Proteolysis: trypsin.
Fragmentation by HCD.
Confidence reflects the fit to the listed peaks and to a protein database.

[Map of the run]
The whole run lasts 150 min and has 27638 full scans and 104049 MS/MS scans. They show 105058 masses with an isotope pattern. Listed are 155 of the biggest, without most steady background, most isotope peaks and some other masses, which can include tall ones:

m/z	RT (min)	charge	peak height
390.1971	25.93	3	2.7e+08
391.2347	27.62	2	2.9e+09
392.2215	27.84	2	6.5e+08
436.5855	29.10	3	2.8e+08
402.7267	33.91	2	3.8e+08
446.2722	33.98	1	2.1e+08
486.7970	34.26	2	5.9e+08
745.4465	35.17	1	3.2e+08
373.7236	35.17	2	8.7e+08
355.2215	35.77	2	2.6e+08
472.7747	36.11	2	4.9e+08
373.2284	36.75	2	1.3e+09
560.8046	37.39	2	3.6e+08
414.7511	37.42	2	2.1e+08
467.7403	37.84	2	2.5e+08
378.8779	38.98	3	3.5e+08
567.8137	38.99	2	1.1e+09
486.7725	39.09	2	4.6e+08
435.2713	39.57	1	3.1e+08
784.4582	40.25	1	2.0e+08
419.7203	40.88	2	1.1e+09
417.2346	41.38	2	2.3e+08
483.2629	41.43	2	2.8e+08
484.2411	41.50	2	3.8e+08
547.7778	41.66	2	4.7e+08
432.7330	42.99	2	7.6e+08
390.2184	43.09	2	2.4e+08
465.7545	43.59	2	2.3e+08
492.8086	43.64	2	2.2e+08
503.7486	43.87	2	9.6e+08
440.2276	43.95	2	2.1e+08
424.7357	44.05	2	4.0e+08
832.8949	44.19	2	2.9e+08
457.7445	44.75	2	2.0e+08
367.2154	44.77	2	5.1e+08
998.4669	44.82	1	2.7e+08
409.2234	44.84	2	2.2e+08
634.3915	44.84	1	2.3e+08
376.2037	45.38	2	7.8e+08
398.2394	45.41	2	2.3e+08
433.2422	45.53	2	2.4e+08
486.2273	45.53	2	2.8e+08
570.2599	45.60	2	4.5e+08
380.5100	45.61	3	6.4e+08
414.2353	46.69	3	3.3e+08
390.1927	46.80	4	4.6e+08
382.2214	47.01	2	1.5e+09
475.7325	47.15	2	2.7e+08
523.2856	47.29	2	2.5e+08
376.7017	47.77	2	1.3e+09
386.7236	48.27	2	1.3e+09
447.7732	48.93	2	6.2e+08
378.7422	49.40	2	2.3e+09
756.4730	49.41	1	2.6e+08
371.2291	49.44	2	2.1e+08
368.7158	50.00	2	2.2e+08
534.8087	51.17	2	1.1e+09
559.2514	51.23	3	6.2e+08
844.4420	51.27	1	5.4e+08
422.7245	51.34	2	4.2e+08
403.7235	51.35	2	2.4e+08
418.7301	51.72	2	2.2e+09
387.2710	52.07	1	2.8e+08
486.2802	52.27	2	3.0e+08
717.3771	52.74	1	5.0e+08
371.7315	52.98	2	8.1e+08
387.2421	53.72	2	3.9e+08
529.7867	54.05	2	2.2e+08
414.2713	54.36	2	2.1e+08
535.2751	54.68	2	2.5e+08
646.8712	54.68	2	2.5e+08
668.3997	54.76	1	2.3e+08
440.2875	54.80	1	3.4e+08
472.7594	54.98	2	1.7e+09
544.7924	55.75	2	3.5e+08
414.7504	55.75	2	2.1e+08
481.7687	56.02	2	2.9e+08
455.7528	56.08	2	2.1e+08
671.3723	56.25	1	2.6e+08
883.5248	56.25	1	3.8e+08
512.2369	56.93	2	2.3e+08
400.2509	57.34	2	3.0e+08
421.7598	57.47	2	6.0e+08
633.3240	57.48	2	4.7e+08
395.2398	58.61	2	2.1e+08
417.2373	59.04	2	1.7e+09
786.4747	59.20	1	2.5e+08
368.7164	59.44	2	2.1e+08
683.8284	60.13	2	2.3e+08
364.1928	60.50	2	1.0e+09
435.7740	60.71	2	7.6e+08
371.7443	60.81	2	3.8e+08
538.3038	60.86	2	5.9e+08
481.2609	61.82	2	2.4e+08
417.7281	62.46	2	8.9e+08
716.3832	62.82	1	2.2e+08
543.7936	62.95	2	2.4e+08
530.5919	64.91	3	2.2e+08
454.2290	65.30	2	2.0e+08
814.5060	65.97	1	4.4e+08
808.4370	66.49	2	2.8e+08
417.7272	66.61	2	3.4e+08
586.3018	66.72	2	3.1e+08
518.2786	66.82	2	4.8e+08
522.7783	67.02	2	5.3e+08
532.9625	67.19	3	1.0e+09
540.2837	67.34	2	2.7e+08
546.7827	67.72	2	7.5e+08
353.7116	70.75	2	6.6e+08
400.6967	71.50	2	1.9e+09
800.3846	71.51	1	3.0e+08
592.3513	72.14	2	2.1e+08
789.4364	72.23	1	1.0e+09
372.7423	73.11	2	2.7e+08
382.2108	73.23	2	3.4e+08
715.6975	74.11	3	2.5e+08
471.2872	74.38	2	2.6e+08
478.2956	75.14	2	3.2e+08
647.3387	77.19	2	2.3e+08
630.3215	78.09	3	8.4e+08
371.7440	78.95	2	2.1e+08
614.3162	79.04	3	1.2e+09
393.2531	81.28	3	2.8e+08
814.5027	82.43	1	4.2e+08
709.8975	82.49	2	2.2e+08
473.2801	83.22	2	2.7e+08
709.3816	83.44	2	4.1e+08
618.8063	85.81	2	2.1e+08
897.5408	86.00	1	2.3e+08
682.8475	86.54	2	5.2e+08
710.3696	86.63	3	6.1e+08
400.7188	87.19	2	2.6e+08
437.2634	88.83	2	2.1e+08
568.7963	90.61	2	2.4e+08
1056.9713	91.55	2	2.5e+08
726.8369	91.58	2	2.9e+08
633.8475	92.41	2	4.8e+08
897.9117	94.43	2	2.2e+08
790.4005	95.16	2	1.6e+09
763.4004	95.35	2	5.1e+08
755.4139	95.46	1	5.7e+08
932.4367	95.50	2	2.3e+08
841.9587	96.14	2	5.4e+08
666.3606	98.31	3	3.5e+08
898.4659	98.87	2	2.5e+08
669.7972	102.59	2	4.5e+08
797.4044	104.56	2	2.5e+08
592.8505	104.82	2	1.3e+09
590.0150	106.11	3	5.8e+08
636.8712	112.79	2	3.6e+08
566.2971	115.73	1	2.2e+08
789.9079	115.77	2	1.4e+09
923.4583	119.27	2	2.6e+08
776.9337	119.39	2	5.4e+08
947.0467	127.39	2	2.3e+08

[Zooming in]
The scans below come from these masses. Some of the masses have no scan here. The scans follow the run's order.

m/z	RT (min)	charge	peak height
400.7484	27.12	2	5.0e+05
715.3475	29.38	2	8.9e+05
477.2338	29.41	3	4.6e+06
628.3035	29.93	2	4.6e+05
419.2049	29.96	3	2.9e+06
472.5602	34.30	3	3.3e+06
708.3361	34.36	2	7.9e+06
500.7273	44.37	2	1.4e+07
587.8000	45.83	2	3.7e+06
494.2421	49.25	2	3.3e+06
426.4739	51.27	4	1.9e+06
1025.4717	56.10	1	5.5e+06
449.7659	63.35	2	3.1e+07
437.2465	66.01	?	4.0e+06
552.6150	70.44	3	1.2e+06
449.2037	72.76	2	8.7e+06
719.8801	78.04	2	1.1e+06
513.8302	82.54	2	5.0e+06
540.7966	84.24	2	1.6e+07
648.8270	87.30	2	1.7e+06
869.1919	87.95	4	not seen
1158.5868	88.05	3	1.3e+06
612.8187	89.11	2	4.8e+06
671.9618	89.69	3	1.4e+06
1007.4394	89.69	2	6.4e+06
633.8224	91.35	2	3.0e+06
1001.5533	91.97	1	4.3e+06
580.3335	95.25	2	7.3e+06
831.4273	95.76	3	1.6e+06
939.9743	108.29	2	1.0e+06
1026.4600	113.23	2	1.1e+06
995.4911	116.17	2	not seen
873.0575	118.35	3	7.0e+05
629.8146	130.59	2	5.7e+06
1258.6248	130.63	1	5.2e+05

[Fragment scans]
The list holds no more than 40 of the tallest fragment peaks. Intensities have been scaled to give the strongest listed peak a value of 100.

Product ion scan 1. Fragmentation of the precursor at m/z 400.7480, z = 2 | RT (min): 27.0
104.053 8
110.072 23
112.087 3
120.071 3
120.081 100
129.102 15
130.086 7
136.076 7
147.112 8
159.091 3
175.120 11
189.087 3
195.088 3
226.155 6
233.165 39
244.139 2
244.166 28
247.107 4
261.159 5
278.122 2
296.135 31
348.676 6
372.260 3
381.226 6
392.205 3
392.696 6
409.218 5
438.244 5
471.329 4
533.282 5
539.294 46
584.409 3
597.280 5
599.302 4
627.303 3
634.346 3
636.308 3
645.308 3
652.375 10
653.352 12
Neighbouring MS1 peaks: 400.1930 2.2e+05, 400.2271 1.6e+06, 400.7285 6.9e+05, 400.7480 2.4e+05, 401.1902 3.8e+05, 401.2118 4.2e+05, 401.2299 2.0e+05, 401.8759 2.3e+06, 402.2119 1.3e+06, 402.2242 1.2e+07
What each peak is: 129.102: y1-H2O, 130.086: y1-NH3, 147.112: y1, 189.087: a2, 226.155: y2-H2O, 244.166: y2, 372.260: y3, 471.329: y4, 584.409: y5
Best candidate: TDIVKPK
Match probability: 90%

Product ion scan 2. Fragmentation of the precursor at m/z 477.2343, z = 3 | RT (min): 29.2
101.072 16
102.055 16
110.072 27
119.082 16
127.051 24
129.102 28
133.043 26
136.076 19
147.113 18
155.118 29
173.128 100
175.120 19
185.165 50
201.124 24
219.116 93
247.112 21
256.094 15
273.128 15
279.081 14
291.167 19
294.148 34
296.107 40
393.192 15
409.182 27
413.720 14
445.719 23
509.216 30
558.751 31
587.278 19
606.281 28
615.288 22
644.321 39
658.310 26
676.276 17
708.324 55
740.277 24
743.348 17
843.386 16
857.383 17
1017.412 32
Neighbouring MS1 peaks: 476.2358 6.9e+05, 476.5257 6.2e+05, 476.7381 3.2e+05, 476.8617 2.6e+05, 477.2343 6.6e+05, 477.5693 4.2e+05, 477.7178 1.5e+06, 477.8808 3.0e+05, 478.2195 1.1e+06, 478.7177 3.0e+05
What each peak is: 102.055: imm. E, 110.072: imm. H, 133.043: imm. C(cam), 173.128: a2, 175.120: y1, 201.124: b2, 509.216: y8²⁺, 558.751: y9²⁺, 606.281: y5, 615.288: y10²⁺, 743.348: y6, 857.383: y7, 1017.412: y8
Best candidate: TVIVC(cam)NHSNTER
Match probability: 99%

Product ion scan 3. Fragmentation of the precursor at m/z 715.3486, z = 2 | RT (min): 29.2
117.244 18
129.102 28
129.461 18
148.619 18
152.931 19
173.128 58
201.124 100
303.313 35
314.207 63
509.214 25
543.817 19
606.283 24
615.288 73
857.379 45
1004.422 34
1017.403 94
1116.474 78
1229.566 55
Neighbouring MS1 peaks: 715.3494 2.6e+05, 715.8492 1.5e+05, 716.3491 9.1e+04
The same neutral mass as scan 2, in a different charge state and at about the same time. Shared peaks include that scan's b2, y5, y7, y8, y8²⁺ and y10²⁺.
What each peak is: 173.128: a2, 201.124: b2, 314.207: b3, 509.214: y8²⁺, 606.283: y5, 615.288: y10²⁺, 857.379: y7, 1017.403: y8, 1116.474: y9, 1229.566: y10
Best candidate: TVIVC(cam)NHSNTER
Match probability: 90%

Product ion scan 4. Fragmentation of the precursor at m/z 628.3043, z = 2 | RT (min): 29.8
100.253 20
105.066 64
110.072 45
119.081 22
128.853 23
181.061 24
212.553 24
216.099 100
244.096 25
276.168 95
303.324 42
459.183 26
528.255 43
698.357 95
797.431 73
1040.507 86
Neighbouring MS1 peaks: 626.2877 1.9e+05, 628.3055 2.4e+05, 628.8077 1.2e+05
What each peak is: 110.072: imm. H, 216.099: b2, 276.168: y2, 459.183: b4, 528.255: y4, 698.357: y6, 797.431: y7, 1040.507: y9
Best candidate: SQNEVGLHDTR
Match probability: 99%

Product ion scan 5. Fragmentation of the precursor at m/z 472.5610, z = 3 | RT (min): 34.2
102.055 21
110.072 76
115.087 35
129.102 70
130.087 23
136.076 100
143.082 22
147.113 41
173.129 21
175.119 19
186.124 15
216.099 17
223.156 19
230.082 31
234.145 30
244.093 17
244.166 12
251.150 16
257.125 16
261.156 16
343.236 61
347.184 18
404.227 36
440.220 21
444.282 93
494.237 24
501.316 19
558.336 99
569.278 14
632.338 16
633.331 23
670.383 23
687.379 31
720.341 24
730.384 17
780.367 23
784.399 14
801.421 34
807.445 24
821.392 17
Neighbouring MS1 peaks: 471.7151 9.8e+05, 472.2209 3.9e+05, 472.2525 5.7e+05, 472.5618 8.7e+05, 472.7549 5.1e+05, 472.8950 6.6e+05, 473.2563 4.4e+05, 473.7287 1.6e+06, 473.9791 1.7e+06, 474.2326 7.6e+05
What each peak is: 102.055: imm. E, 110.072: imm. H, 129.102: y1-H2O, 130.087: y1-NH3, 147.113: y1, 223.156: a2, 234.145: y2, 251.150: b2, 347.184: b3-H2O, 494.237: b4, 720.341: y6, 821.392: y7
Best candidate: HINETTDEEISK
Match probability: 99%

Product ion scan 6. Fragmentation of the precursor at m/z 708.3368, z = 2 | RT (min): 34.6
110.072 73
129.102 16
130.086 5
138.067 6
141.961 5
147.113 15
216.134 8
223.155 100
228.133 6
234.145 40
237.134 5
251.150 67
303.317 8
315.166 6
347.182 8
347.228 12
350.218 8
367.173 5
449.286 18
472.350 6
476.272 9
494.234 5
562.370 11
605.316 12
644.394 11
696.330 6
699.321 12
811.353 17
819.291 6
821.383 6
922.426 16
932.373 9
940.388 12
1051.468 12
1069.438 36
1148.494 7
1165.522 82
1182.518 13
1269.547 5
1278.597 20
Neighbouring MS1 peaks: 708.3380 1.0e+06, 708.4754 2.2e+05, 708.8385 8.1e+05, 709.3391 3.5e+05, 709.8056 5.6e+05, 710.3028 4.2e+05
The same neutral mass as scan 5, in a different charge state and at about the same time. Shared peaks include that scan's b2, b4, y1, y2 and y7.
What each peak is: 110.072: imm. H, 129.102: y1-H2O, 130.086: y1-NH3, 147.113: y1, 216.134: y2-H2O, 223.155: a2, 228.133: internal IN, 234.145: y2, 251.150: b2, 347.182: b3-H2O, 347.228: y3, 476.272: y4, 494.234: b4, 605.316: y5, 696.330: b6, 699.321: p-H2O²⁺, 811.353: b7, 821.383: y7, 922.426: y8, 940.388: b8, 1051.468: y9, 1069.438: b9, 1148.494: y10-NH3, 1165.522: y10, 1182.518: b10, 1269.547: b11, 1278.597: y11
Best candidate: HINETTDEEISK
Match probability: 99%

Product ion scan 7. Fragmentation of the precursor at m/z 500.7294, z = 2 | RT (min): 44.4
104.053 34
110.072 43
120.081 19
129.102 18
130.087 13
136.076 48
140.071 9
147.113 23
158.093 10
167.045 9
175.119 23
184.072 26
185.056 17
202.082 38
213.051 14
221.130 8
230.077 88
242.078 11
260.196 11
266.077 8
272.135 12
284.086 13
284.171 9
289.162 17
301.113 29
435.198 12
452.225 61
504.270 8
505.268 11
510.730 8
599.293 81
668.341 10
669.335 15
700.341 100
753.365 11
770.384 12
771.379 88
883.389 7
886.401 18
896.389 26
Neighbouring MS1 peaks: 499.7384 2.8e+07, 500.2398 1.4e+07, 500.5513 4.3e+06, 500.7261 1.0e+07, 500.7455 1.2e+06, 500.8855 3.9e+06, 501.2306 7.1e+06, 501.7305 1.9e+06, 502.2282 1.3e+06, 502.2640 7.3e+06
What each peak is: 120.081: imm. F, 136.076: imm. Y, 158.093: y1-NH3, 175.119: y1, 202.082: a2, 213.051: b2-NH3, 230.077: b2, 272.135: y2-NH3, 284.086: b3-NH3, 289.162: y2, 301.113: b3, 435.198: y3-NH3, 452.225: y3, 599.293: y4, 700.341: y5, 753.365: y6-H2O, 771.379: y6, 886.401: y7
Best candidate: NDATFYNR
Match probability: 99%

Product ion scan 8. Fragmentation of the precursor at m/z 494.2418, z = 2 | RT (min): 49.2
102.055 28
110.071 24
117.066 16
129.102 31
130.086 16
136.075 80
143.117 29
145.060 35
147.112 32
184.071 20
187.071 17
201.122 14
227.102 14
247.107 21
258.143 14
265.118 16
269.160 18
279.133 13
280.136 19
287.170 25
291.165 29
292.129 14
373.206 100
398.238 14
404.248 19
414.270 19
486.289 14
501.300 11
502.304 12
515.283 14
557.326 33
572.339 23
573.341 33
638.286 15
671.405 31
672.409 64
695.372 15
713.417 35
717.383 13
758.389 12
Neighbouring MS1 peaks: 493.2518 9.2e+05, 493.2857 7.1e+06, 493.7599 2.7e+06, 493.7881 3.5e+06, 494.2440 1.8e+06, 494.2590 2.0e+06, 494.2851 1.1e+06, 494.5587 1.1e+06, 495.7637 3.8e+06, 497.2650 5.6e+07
What each peak is: 102.055: a1, 129.102: y1-H2O, 130.086: y1-NH3, 136.075: imm. Y, 147.112: y1, 258.143: y5-NH3²⁺, 265.118: a2, 291.165: y3, 404.248: y4, 515.283: y5-NH3, 695.372: y6
Best candidate: EYYQISGK
Match probability: 98%

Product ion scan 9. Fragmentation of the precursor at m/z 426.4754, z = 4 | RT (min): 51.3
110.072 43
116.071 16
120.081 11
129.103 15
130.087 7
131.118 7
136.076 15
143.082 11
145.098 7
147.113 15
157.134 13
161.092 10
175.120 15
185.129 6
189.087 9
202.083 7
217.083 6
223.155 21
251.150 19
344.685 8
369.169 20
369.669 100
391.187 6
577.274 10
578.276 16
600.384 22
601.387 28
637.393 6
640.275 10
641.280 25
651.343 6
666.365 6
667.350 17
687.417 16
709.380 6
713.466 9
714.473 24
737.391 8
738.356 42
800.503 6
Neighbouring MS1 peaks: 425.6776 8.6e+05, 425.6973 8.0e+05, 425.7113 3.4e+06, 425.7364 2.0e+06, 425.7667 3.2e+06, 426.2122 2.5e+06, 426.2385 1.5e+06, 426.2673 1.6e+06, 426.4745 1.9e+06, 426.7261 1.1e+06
What each peak is: 110.072: imm. H, 129.103: y1-H2O, 130.087: y1-NH3, 136.076: imm. Y, 147.113: y1, 161.092: a2, 189.087: b2, 600.384: y5, 687.417: y6, 709.380: y12²⁺, 800.503: y7
Best candidate: STPSTYEHISSLRPK
Match probability: 90%

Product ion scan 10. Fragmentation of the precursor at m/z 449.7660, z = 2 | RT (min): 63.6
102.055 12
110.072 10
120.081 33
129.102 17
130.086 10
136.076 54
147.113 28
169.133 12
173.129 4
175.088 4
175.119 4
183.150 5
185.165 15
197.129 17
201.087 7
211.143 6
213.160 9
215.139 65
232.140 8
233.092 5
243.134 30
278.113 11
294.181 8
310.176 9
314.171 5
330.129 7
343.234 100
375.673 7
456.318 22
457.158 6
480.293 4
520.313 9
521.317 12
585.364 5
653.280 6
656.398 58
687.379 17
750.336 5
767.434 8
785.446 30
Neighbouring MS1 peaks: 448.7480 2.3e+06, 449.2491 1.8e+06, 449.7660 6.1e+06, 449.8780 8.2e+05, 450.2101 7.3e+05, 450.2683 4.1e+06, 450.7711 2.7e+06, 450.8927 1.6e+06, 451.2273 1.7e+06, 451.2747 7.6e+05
What each peak is: 102.055: imm. E, 129.102: y1-H2O, 130.086: y1-NH3, 147.113: y1, 169.133: internal PV-CO, 183.150: internal IP-CO, 197.129: internal PV, 201.087: internal EA, 211.143: internal IP, 215.139: a2, 243.134: b2, 314.171: b3, 330.129: internal EAE, 343.234: y3, 456.318: y4, 585.364: y5, 656.398: y6, 767.434: y7-H2O, 785.446: y7
Best candidate: LEAEIPVK
Match probability: 99%

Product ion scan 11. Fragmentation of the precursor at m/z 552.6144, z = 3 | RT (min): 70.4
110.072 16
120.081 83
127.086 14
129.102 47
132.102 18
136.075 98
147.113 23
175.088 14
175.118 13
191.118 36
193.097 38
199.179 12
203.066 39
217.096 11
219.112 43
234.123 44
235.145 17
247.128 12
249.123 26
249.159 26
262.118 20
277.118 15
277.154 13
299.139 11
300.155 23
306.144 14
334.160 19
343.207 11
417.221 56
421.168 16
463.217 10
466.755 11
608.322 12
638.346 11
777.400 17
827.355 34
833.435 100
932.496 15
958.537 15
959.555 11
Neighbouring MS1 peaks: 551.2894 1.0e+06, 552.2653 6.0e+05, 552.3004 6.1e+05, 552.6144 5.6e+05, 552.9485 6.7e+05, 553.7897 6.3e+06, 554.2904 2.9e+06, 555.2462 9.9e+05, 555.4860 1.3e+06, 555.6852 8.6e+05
What each peak is: 110.072: imm. H, 120.081: imm. F, 136.075: imm. Y, 175.118: y1, 234.123: a2, 249.159: internal LY-CO, 262.118: b2, 277.154: internal LY, 300.155: internal DAL, 343.207: y3, 417.221: y7²⁺, 463.217: internal DALY, 466.755: y8²⁺, 608.322: y5, 833.435: y7, 932.496: y8
Best candidate: NFDALYVPQQHPAR
Match probability: 90%

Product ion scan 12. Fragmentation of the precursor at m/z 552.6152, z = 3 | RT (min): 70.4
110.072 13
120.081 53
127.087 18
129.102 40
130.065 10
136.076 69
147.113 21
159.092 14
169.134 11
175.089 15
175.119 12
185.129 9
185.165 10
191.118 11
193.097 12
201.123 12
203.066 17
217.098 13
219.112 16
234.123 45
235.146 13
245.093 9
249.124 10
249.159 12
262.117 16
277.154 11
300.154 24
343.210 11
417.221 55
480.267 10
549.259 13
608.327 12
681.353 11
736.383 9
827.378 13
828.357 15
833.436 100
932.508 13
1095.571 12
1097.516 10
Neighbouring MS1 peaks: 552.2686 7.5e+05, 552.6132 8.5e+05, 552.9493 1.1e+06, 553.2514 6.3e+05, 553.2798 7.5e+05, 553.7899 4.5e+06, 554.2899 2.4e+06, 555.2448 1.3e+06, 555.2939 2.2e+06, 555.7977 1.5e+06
The same precursor as scan 11 and at about the same time. The peaks in common include that scan's b2, y1, y3, y5, y7, y7²⁺ and y8.
What each peak is: 110.072: imm. H, 120.081: imm. F, 136.076: imm. Y, 175.119: y1, 185.129: internal AL, 234.123: a2, 245.093: b2-NH3, 249.159: internal LY-CO, 262.117: b2, 277.154: internal LY, 300.154: internal DAL, 343.210: y3, 417.221: y7²⁺, 480.267: y4, 608.327: y5, 736.383: y6, 833.436: y7, 932.508: y8, 1095.571: y9
Best candidate: NFDALYVPQQHPAR
Match probability: 99%

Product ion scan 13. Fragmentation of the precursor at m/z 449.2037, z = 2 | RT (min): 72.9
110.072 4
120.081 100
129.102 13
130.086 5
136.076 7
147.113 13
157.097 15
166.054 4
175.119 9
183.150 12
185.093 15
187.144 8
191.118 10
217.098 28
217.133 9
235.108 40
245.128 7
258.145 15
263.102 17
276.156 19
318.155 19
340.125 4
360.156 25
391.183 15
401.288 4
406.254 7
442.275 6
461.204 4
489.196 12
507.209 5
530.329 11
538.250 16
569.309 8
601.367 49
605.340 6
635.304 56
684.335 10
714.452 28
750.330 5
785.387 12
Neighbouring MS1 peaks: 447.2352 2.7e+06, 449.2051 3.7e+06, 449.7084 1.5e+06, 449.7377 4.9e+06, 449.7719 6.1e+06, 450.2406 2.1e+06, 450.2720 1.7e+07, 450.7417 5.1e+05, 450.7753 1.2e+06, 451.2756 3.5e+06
What each peak is: 120.081: imm. F, 129.102: y1-H2O, 130.086: y1-NH3, 147.113: y1, 217.133: internal PF-CO, 235.108: a2, 245.128: internal PF, 258.145: y2-H2O, 263.102: b2, 276.156: y2, 318.155: y5²⁺, 360.156: b3, 391.183: y3, 489.196: internal PFDE, 538.250: y4, 635.304: y5, 750.330: y6
Best candidate: FDPFDEK
Match probability: 99%

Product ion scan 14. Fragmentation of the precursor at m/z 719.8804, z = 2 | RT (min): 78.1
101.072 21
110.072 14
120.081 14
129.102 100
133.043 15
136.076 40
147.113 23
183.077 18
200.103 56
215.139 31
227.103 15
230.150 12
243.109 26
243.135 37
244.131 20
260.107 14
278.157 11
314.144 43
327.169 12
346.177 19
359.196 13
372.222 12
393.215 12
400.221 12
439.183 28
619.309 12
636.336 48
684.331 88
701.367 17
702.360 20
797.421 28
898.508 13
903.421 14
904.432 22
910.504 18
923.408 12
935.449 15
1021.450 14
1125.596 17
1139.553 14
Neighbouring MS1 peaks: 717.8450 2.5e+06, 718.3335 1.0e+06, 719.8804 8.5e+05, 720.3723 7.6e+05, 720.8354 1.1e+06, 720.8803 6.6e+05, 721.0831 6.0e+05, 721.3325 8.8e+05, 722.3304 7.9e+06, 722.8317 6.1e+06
What each peak is: 101.072: imm. Q, 129.102: y1-H2O, 147.113: y1, 215.139: a2, 243.135: b2, 244.131: y2-H2O, 359.196: y3, 400.221: internal ASQL, 684.331: y6, 797.421: y7, 910.504: y8, 1125.596: y10
Best candidate: LEASQLLPNNPDK
Match probability: 99%

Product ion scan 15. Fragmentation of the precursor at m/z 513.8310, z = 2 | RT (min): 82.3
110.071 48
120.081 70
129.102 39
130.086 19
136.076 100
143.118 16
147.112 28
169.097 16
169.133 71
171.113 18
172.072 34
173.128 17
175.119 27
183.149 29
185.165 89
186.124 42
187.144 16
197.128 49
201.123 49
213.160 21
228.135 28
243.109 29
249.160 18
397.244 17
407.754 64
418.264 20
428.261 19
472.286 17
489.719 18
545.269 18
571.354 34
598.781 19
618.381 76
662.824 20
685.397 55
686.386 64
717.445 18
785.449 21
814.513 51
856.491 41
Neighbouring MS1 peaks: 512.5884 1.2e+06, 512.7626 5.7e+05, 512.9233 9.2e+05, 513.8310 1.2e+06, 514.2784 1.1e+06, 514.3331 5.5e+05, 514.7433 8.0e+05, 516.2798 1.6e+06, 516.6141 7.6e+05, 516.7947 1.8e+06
What each peak is: 129.102: y1-H2O, 130.086: y1-NH3, 147.112: y1, 185.165: a2, 186.124: y2-H2O, 213.160: b2, 397.244: internal PVTV, 407.754: y8²⁺, 418.264: y4, 618.381: y6, 717.445: y7
Best candidate: VIPVTVLTGK
Match probability: 99%

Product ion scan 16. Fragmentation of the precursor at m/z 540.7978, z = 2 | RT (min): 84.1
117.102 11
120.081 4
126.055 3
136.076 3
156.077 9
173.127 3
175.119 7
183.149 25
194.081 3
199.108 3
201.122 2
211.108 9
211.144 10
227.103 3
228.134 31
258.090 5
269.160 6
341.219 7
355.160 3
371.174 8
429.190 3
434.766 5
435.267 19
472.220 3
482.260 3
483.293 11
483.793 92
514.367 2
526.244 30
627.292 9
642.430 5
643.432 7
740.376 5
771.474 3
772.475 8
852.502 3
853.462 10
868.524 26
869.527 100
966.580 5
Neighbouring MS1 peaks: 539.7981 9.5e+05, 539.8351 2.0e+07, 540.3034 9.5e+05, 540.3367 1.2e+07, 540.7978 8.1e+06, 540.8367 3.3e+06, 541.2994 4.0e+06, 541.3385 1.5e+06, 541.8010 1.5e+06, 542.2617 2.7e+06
What each peak is: 156.077: y1, 211.108: b2-NH3, 228.134: b2, 269.160: y2, 341.219: b3, 371.174: internal PC(cam)L, 429.190: y3, 472.220: internal LTPC(cam), 482.260: y8-H2O²⁺, 526.244: y4, 627.292: y5, 740.376: y6, 853.462: y7
Best candidate: VQLLTPC(cam)LH
Match probability: 99%

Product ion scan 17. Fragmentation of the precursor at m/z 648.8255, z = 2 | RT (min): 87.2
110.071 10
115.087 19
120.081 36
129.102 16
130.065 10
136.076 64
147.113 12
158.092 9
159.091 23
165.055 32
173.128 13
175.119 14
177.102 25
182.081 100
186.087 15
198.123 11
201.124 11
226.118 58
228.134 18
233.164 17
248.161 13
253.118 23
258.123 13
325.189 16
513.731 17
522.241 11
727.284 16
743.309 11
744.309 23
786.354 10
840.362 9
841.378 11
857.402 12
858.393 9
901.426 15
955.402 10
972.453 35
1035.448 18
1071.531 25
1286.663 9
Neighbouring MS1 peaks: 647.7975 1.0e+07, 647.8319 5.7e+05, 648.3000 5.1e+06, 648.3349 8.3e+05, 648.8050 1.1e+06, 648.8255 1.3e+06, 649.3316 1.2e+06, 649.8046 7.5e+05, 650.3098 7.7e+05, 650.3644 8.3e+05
What each peak is: 120.081: imm. F, 129.102: y1-H2O, 136.076: imm. Y, 147.113: y1, 198.123: a2, 226.118: b2, 248.161: y2, 325.189: b3, 901.426: y7, 972.453: y8, 1071.531: y9
Best candidate: PQVAYDFDLTK
Match probability: 99%

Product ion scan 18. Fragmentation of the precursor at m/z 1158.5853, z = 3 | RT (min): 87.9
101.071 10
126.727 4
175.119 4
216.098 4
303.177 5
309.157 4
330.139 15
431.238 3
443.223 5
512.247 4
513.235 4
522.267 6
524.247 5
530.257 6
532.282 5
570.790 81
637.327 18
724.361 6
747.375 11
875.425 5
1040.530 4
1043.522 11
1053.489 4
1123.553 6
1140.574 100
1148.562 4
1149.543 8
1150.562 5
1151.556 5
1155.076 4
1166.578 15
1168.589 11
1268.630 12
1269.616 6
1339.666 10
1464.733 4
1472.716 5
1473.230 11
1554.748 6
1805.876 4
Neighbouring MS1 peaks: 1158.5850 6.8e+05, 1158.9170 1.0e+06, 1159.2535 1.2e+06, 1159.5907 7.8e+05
What each peak is: 101.071: imm. Q, 175.119: y1, 216.098: internal SQ, 303.177: y2, 309.157: internal PPN, 330.139: b3, 431.238: y3, 443.223: b4, 512.247: b5-H2O, 522.267: y9²⁺, 524.247: internal PPNSQ, 530.257: b5, 532.282: y4, 570.790: y10²⁺, 637.327: internal PPNSQI, 724.361: b7, 747.375: y6, 875.425: y7, 1043.522: y9, 1053.489: b10, 1123.553: y10-NH3, 1140.574: y10, 1148.562: b11-H2O, 1149.543: b11-NH3, 1166.578: b11, 1268.630: y11, 1339.666: y12, 1554.748: y14
Best candidate: NSQISPPNSQIPINSQTLSQAQPPAQSQTQQR
Match probability: 99%

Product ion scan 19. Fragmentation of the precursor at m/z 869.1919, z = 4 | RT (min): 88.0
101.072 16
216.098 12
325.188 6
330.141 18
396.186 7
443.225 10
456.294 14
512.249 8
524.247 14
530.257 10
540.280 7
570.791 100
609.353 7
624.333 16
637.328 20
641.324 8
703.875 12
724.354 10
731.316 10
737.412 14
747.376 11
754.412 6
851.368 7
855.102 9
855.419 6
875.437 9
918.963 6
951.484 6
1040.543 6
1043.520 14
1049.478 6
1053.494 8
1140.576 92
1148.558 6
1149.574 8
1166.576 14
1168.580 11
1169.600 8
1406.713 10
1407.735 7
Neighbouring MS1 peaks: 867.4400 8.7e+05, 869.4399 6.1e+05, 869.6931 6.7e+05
The same neutral mass as scan 18, at another charge and at about the same time. Recurring here: that scan's b7, b10, b11, y6, y7, y9, y10 and y10²⁺.
What each peak is: 101.072: imm. Q, 216.098: internal SQ, 325.188: internal PIN, 330.141: b3, 396.186: internal SPPN, 443.225: b4, 512.249: b5-H2O, 524.247: internal PPNSQ, 530.257: b5, 540.280: internal PNSQI, 570.791: y10²⁺, 637.328: internal PPNSQI, 641.324: internal PINSQT, 724.354: b7, 747.376: y6, 875.437: y7, 1043.520: y9, 1053.494: b10, 1140.576: y10, 1148.558: b11-H2O, 1166.576: b11
Best candidate: NSQISPPNSQIPINSQTLSQAQPPAQSQTQQR
Match probability: 90%

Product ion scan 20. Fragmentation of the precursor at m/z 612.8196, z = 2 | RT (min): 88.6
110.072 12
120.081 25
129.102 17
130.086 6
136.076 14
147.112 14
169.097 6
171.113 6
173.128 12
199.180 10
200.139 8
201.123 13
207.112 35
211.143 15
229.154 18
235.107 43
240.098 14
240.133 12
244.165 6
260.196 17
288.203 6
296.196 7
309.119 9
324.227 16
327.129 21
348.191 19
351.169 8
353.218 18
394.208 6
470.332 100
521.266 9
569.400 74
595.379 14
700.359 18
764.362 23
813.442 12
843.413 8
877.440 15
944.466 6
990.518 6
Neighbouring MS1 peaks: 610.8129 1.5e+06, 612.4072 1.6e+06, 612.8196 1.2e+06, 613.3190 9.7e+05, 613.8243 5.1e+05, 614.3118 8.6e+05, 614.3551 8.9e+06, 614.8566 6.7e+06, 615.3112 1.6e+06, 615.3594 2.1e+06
What each peak is: 120.081: imm. F, 129.102: y1-H2O, 130.086: y1-NH3, 147.112: y1, 207.112: a2, 235.107: b2, 348.191: b3, 351.169: y3, 700.359: y7-CH4SO, 764.362: y7, 813.442: y8-CH4SO, 877.440: y8, 990.518: y9
Best candidate: SFLLGENIGM(ox)K
Match probability: 99%

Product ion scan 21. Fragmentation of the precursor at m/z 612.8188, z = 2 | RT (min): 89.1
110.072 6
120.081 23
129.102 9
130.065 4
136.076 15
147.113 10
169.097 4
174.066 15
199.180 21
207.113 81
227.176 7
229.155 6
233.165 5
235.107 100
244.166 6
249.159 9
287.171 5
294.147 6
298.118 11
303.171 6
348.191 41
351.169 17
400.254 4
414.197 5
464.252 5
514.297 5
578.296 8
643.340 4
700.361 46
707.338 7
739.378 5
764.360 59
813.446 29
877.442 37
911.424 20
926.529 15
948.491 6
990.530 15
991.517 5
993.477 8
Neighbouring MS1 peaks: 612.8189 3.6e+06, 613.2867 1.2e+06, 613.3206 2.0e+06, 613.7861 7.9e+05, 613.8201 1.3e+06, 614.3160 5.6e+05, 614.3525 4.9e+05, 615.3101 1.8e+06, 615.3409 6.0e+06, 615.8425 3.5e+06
The same precursor as scan 20. Recurring here: scan 20's b2, b3, y1, y3, y7, y8 and y9.
What each peak is: 120.081: imm. F, 129.102: y1-H2O, 147.113: y1, 199.180: internal LL-CO, 207.113: a2, 227.176: internal LL, 235.107: b2, 287.171: y3-CH4SO, 294.147: y2, 348.191: b3, 351.169: y3, 400.254: y4-CH4SO, 414.197: internal LGEN, 464.252: y4, 514.297: y5-CH4SO, 578.296: y5, 643.340: y6-CH4SO, 700.361: y7-CH4SO, 707.338: y6, 764.360: y7, 813.446: y8-CH4SO, 877.442: y8, 926.529: y9-CH4SO, 990.530: y9
Best candidate: SFLLGENIGM(ox)K
Match probability: 99%

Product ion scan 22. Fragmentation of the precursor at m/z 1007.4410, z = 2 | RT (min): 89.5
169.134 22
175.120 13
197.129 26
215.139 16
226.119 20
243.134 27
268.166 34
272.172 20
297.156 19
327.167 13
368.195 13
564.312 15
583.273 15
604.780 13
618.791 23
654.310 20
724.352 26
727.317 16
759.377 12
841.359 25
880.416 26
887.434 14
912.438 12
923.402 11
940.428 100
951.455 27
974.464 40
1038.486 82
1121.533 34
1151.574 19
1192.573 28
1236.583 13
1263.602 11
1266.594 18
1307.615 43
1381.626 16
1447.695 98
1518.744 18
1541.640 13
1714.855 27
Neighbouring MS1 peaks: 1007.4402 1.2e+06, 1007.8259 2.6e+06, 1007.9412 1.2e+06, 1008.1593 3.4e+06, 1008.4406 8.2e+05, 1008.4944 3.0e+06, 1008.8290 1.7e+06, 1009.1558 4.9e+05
What each peak is: 175.120: y1, 215.139: a2, 243.134: b2, 564.312: y4, 880.416: y7, 951.455: y8, 1038.486: y9, 1151.574: y10, 1266.594: y11, 1381.626: y12, 1541.640: y13
Best candidate: LEETC(cam)DDISASNDELFR
Match probability: 99%
Looks chimeric with: DNFGGHVNVPQAAPVAPSAAFSQNSTNAPR/3 at m/z 1007.82, with 272.172: y2, 727.317: b7, 759.377: y7, 841.359: b8, 887.434: y8, 940.428: b9, 974.464: y9, 1121.533: y10, 1192.573: y11, 1236.583: b12, 1263.602: y12, 1307.615: b13, 1447.695: y14, 1714.855: y17

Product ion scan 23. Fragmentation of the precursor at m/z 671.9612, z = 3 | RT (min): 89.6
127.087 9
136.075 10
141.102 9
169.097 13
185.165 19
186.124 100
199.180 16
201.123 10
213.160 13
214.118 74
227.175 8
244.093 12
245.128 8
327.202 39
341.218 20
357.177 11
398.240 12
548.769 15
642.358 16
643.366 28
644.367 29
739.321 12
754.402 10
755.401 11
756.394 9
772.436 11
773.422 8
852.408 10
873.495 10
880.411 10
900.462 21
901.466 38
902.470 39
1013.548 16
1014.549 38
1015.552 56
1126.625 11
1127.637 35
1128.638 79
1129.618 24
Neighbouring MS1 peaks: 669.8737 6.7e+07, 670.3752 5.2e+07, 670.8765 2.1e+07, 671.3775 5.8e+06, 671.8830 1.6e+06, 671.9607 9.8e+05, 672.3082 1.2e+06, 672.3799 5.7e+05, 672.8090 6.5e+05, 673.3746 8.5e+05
What each peak is: 880.411: y7
Best candidate: LEETC(cam)DDISASNDELFR
Match probability: 60%
Next best: something else (40%)

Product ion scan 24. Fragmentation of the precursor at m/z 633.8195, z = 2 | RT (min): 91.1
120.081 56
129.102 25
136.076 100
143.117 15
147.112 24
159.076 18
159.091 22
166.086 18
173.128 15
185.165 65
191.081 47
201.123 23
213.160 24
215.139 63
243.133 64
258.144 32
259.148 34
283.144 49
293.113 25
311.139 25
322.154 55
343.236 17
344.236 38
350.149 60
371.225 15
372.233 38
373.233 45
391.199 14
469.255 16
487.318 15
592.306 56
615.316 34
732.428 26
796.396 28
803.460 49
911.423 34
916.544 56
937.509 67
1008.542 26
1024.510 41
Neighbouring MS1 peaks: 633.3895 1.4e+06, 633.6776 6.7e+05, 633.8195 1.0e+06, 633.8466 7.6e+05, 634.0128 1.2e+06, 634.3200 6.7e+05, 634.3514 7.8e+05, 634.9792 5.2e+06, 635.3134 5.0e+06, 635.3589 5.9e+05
What each peak is: 120.081: imm. F, 129.102: y1-H2O, 136.076: imm. Y, 147.112: y1, 201.123: y2-NH3, 215.139: a2, 243.133: b2, 592.306: y5, 796.396: y7, 911.423: y8, 1024.510: y9
Best candidate: LEIDGFPNYAK
Match probability: 99%

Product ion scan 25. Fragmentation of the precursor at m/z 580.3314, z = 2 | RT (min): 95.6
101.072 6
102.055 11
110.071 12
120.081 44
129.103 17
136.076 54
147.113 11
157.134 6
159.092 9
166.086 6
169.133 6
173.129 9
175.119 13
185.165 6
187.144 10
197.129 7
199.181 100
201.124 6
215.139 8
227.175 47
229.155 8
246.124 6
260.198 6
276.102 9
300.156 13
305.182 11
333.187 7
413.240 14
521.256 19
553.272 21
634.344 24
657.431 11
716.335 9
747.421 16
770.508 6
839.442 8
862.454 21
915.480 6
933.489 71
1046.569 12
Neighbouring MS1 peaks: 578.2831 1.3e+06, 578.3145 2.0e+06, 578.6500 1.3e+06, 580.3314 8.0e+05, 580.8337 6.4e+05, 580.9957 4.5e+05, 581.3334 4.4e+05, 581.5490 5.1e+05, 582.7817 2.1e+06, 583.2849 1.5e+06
What each peak is: 102.055: imm. E, 129.103: y1-H2O, 147.113: y1, 173.129: internal IS-CO, 199.181: a2, 201.124: internal IS, 227.175: b2, 300.156: internal LAD, 305.182: y3, 413.240: b4, 521.256: y5, 634.344: y6, 747.421: y7, 862.454: y8, 915.480: y9-H2O, 933.489: y9, 1046.569: y10
Best candidate: LLADIISEASK
Match probability: 99%

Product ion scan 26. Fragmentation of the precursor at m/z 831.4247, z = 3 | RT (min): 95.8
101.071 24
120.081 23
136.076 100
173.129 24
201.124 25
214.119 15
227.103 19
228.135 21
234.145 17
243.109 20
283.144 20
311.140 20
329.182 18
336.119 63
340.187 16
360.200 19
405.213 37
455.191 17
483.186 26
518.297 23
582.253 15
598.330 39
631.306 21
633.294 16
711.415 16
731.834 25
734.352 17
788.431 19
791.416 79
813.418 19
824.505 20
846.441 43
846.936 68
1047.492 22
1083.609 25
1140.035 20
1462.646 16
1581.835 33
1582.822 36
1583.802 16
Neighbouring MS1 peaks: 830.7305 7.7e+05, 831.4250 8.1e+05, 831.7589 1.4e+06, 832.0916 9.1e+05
What each peak is: 101.071: imm. Q, 120.081: imm. F, 136.076: imm. Y, 173.129: internal VT-CO, 201.124: internal VT, 228.135: internal VQ, 234.145: y2, 283.144: internal YF-CO, 311.140: internal YF, 329.182: internal TVQ, 336.119: b3, 455.191: a4, 483.186: b4, 582.253: b5, 598.330: y5, 711.415: y6, 791.416: y15²⁺, 824.505: y7, 846.441: y16-H2O²⁺, 846.936: y16-NH3²⁺, 1581.835: y15
Best candidate: GDYFVTVQPDSGNTSVLIHQVSK isolated at M+1
Match probability: 90%

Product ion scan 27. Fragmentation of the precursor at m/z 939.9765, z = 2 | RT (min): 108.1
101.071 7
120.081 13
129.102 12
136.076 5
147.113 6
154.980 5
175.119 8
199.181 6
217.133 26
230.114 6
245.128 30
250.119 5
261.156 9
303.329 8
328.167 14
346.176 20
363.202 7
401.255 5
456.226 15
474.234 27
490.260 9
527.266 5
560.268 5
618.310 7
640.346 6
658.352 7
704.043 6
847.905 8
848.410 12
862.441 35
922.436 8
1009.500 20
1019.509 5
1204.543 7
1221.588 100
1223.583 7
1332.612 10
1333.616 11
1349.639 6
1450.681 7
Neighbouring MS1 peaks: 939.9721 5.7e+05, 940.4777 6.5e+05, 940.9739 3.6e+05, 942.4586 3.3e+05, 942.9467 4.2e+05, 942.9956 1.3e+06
What each peak is: 101.071: imm. Q, 120.081: imm. F, 129.102: y1-H2O, 147.113: y1, 217.133: internal PF-CO, 230.114: internal TQ, 245.128: internal PF, 261.156: y2, 346.176: internal PFT, 474.234: internal PFTQ, 490.260: y4, 618.310: y5, 640.346: b6-H2O, 658.352: b6, 847.905: y14²⁺, 848.410: y14²⁺ M+1, 862.441: y7, 1009.500: y8, 1204.543: y10-NH3, 1221.588: y10, 1332.612: y11-NH3, 1333.616: y11-NH3 M+1, 1349.639: y11, 1450.681: y12
Best candidate: LAPFTQPDFPFQTQNK
Match probability: 99%

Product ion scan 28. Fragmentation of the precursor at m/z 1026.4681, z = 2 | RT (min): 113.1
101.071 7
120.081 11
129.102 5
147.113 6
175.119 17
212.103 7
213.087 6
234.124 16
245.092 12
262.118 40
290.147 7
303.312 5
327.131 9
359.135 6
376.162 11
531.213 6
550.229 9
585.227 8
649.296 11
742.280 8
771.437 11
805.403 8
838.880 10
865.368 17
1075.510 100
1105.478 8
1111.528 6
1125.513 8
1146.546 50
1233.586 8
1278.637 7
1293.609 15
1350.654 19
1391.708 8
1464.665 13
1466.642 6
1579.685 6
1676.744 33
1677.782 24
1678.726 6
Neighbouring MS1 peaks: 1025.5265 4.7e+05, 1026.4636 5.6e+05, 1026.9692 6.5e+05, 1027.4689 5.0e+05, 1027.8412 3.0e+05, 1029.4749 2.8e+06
What each peak is: 120.081: imm. F, 175.119: y1, 212.103: internal NP, 213.087: internal PD, 234.124: a2, 245.092: b2-NH3, 262.118: b2, 290.147: y2, 327.131: internal NPD, 359.135: b3-NH3, 376.162: b3, 550.229: y4, 649.296: y5, 742.280: b7-NH3, 838.880: y15²⁺, 865.368: y7, 1075.510: y9, 1146.546: y10, 1293.609: y11, 1350.654: y12, 1464.665: y13, 1579.685: y14, 1676.744: y15
Best candidate: NFNPDNGFAPISEVMEDR
Match probability: 90%

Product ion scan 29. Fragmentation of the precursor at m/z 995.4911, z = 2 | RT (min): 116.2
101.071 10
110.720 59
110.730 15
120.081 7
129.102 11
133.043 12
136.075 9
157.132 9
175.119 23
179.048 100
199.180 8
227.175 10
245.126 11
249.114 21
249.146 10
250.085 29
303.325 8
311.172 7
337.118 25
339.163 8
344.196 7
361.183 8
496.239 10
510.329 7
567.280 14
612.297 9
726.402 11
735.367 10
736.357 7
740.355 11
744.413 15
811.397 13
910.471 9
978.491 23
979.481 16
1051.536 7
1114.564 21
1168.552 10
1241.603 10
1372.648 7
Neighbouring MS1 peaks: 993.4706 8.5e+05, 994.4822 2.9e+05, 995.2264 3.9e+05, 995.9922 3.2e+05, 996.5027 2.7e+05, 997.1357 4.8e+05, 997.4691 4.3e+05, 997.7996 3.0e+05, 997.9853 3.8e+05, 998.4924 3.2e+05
What each peak is: 101.071: imm. Q, 133.043: imm. C(cam), 179.048: y1, 199.180: a2, 227.175: b2, 250.085: y2, 337.118: y3, 510.329: b5-H2O, 612.297: internal PSADIQ, 726.402: b7-H2O, 744.413: b7, 1114.564: b11
Best candidate: LLSTLDTPSADIQQAVSAC(cam)
Match probability: 90%

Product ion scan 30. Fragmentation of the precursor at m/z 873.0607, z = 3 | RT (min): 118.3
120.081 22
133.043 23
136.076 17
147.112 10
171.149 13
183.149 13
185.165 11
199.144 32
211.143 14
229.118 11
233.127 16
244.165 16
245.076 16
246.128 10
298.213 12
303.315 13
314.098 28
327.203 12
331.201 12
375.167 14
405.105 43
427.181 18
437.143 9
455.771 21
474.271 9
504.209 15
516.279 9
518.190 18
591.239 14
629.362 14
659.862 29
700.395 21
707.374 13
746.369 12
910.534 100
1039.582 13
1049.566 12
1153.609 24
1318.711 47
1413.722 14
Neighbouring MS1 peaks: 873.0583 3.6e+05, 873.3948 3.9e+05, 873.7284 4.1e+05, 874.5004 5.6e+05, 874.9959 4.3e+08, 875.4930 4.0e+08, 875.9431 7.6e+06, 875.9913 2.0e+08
What each peak is: 120.081: imm. F, 133.043: imm. C(cam), 136.076: imm. Y, 147.112: y1, 183.149: internal PL-CO, 211.143: internal PL, 244.165: y2, 245.076: b2, 298.213: internal LAL, 331.201: y3, 375.167: internal PYN, 405.105: b3, 455.771: y9²⁺, 504.209: internal PYNE, 516.279: y5, 518.190: b4, 629.362: y6, 700.395: y7, 707.374: y13²⁺, 910.534: y9, 1039.582: y10, 1153.609: y11, 1413.722: y13
Best candidate: DEC(cam)IYC(cam)FESPYNEPLALNASPK
Match probability: 99%

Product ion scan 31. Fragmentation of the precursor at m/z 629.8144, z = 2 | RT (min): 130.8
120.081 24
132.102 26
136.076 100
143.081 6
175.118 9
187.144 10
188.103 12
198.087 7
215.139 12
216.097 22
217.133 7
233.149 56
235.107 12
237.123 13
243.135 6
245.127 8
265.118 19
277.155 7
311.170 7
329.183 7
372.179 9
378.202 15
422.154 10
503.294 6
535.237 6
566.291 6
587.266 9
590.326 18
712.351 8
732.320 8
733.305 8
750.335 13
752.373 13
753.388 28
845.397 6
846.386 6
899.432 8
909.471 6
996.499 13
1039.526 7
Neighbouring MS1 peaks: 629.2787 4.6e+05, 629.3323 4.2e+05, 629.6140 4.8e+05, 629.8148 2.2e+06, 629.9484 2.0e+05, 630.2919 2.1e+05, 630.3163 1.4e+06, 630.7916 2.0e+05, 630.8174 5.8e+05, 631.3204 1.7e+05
What each peak is: 132.102: y1, 136.076: imm. Y, 188.103: a2, 198.087: b2-H2O, 215.139: y2-H2O, 216.097: b2, 233.149: y2, 237.123: internal YT-CO, 243.135: internal LE, 265.118: internal YT, 277.155: internal YI, 311.170: b3-H2O, 329.183: b3, 372.179: internal LEE, 378.202: y3-H2O, 422.154: internal EEY, 535.237: internal LEEY, 587.266: b5, 732.320: b6-H2O, 733.305: b6-NH3, 750.335: b6, 845.397: b7-H2O, 846.386: b7-NH3
Best candidate: NTLEEYIYTL
Match probability: 99%

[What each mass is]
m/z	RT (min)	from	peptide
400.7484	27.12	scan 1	TDIVKPK
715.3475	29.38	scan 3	TVIVC(cam)NHSNTER
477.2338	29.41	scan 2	TVIVC(cam)NHSNTER
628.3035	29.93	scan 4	SQNEVGLHDTR
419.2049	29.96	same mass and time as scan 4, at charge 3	SQNEVGLHDTR
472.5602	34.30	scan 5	HINETTDEEISK
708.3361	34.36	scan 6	HINETTDEEISK
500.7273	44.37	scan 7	NDATFYNR
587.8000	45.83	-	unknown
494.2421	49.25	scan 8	EYYQISGK
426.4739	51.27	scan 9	STPSTYEHISSLRPK
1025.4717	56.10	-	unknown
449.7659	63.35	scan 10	LEAEIPVK
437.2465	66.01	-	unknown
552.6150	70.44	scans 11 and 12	NFDALYVPQQHPAR
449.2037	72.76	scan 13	FDPFDEK
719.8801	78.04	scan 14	LEASQLLPNNPDK
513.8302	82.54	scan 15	VIPVTVLTGK
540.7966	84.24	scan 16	VQLLTPC(cam)LH
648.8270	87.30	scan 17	PQVAYDFDLTK
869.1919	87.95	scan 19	NSQISPPNSQIPINSQTLSQAQPPAQSQTQQR
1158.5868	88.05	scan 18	NSQISPPNSQIPINSQTLSQAQPPAQSQTQQR
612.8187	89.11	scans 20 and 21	SFLLGENIGM(ox)K
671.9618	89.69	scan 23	LEETC(cam)DDISASNDELFR (uncertain)
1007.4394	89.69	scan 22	LEETC(cam)DDISASNDELFR
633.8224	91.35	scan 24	LEIDGFPNYAK
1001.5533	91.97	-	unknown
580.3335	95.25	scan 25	LLADIISEASK
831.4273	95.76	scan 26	GDYFVTVQPDSGNTSVLIHQVSK isolated at M+1
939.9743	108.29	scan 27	LAPFTQPDFPFQTQNK
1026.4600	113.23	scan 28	NFNPDNGFAPISEVMEDR
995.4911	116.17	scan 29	LLSTLDTPSADIQQAVSAC(cam)
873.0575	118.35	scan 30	DEC(cam)IYC(cam)FESPYNEPLALNASPK
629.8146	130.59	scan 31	NTLEEYIYTL
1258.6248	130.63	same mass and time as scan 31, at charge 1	NTLEEYIYTL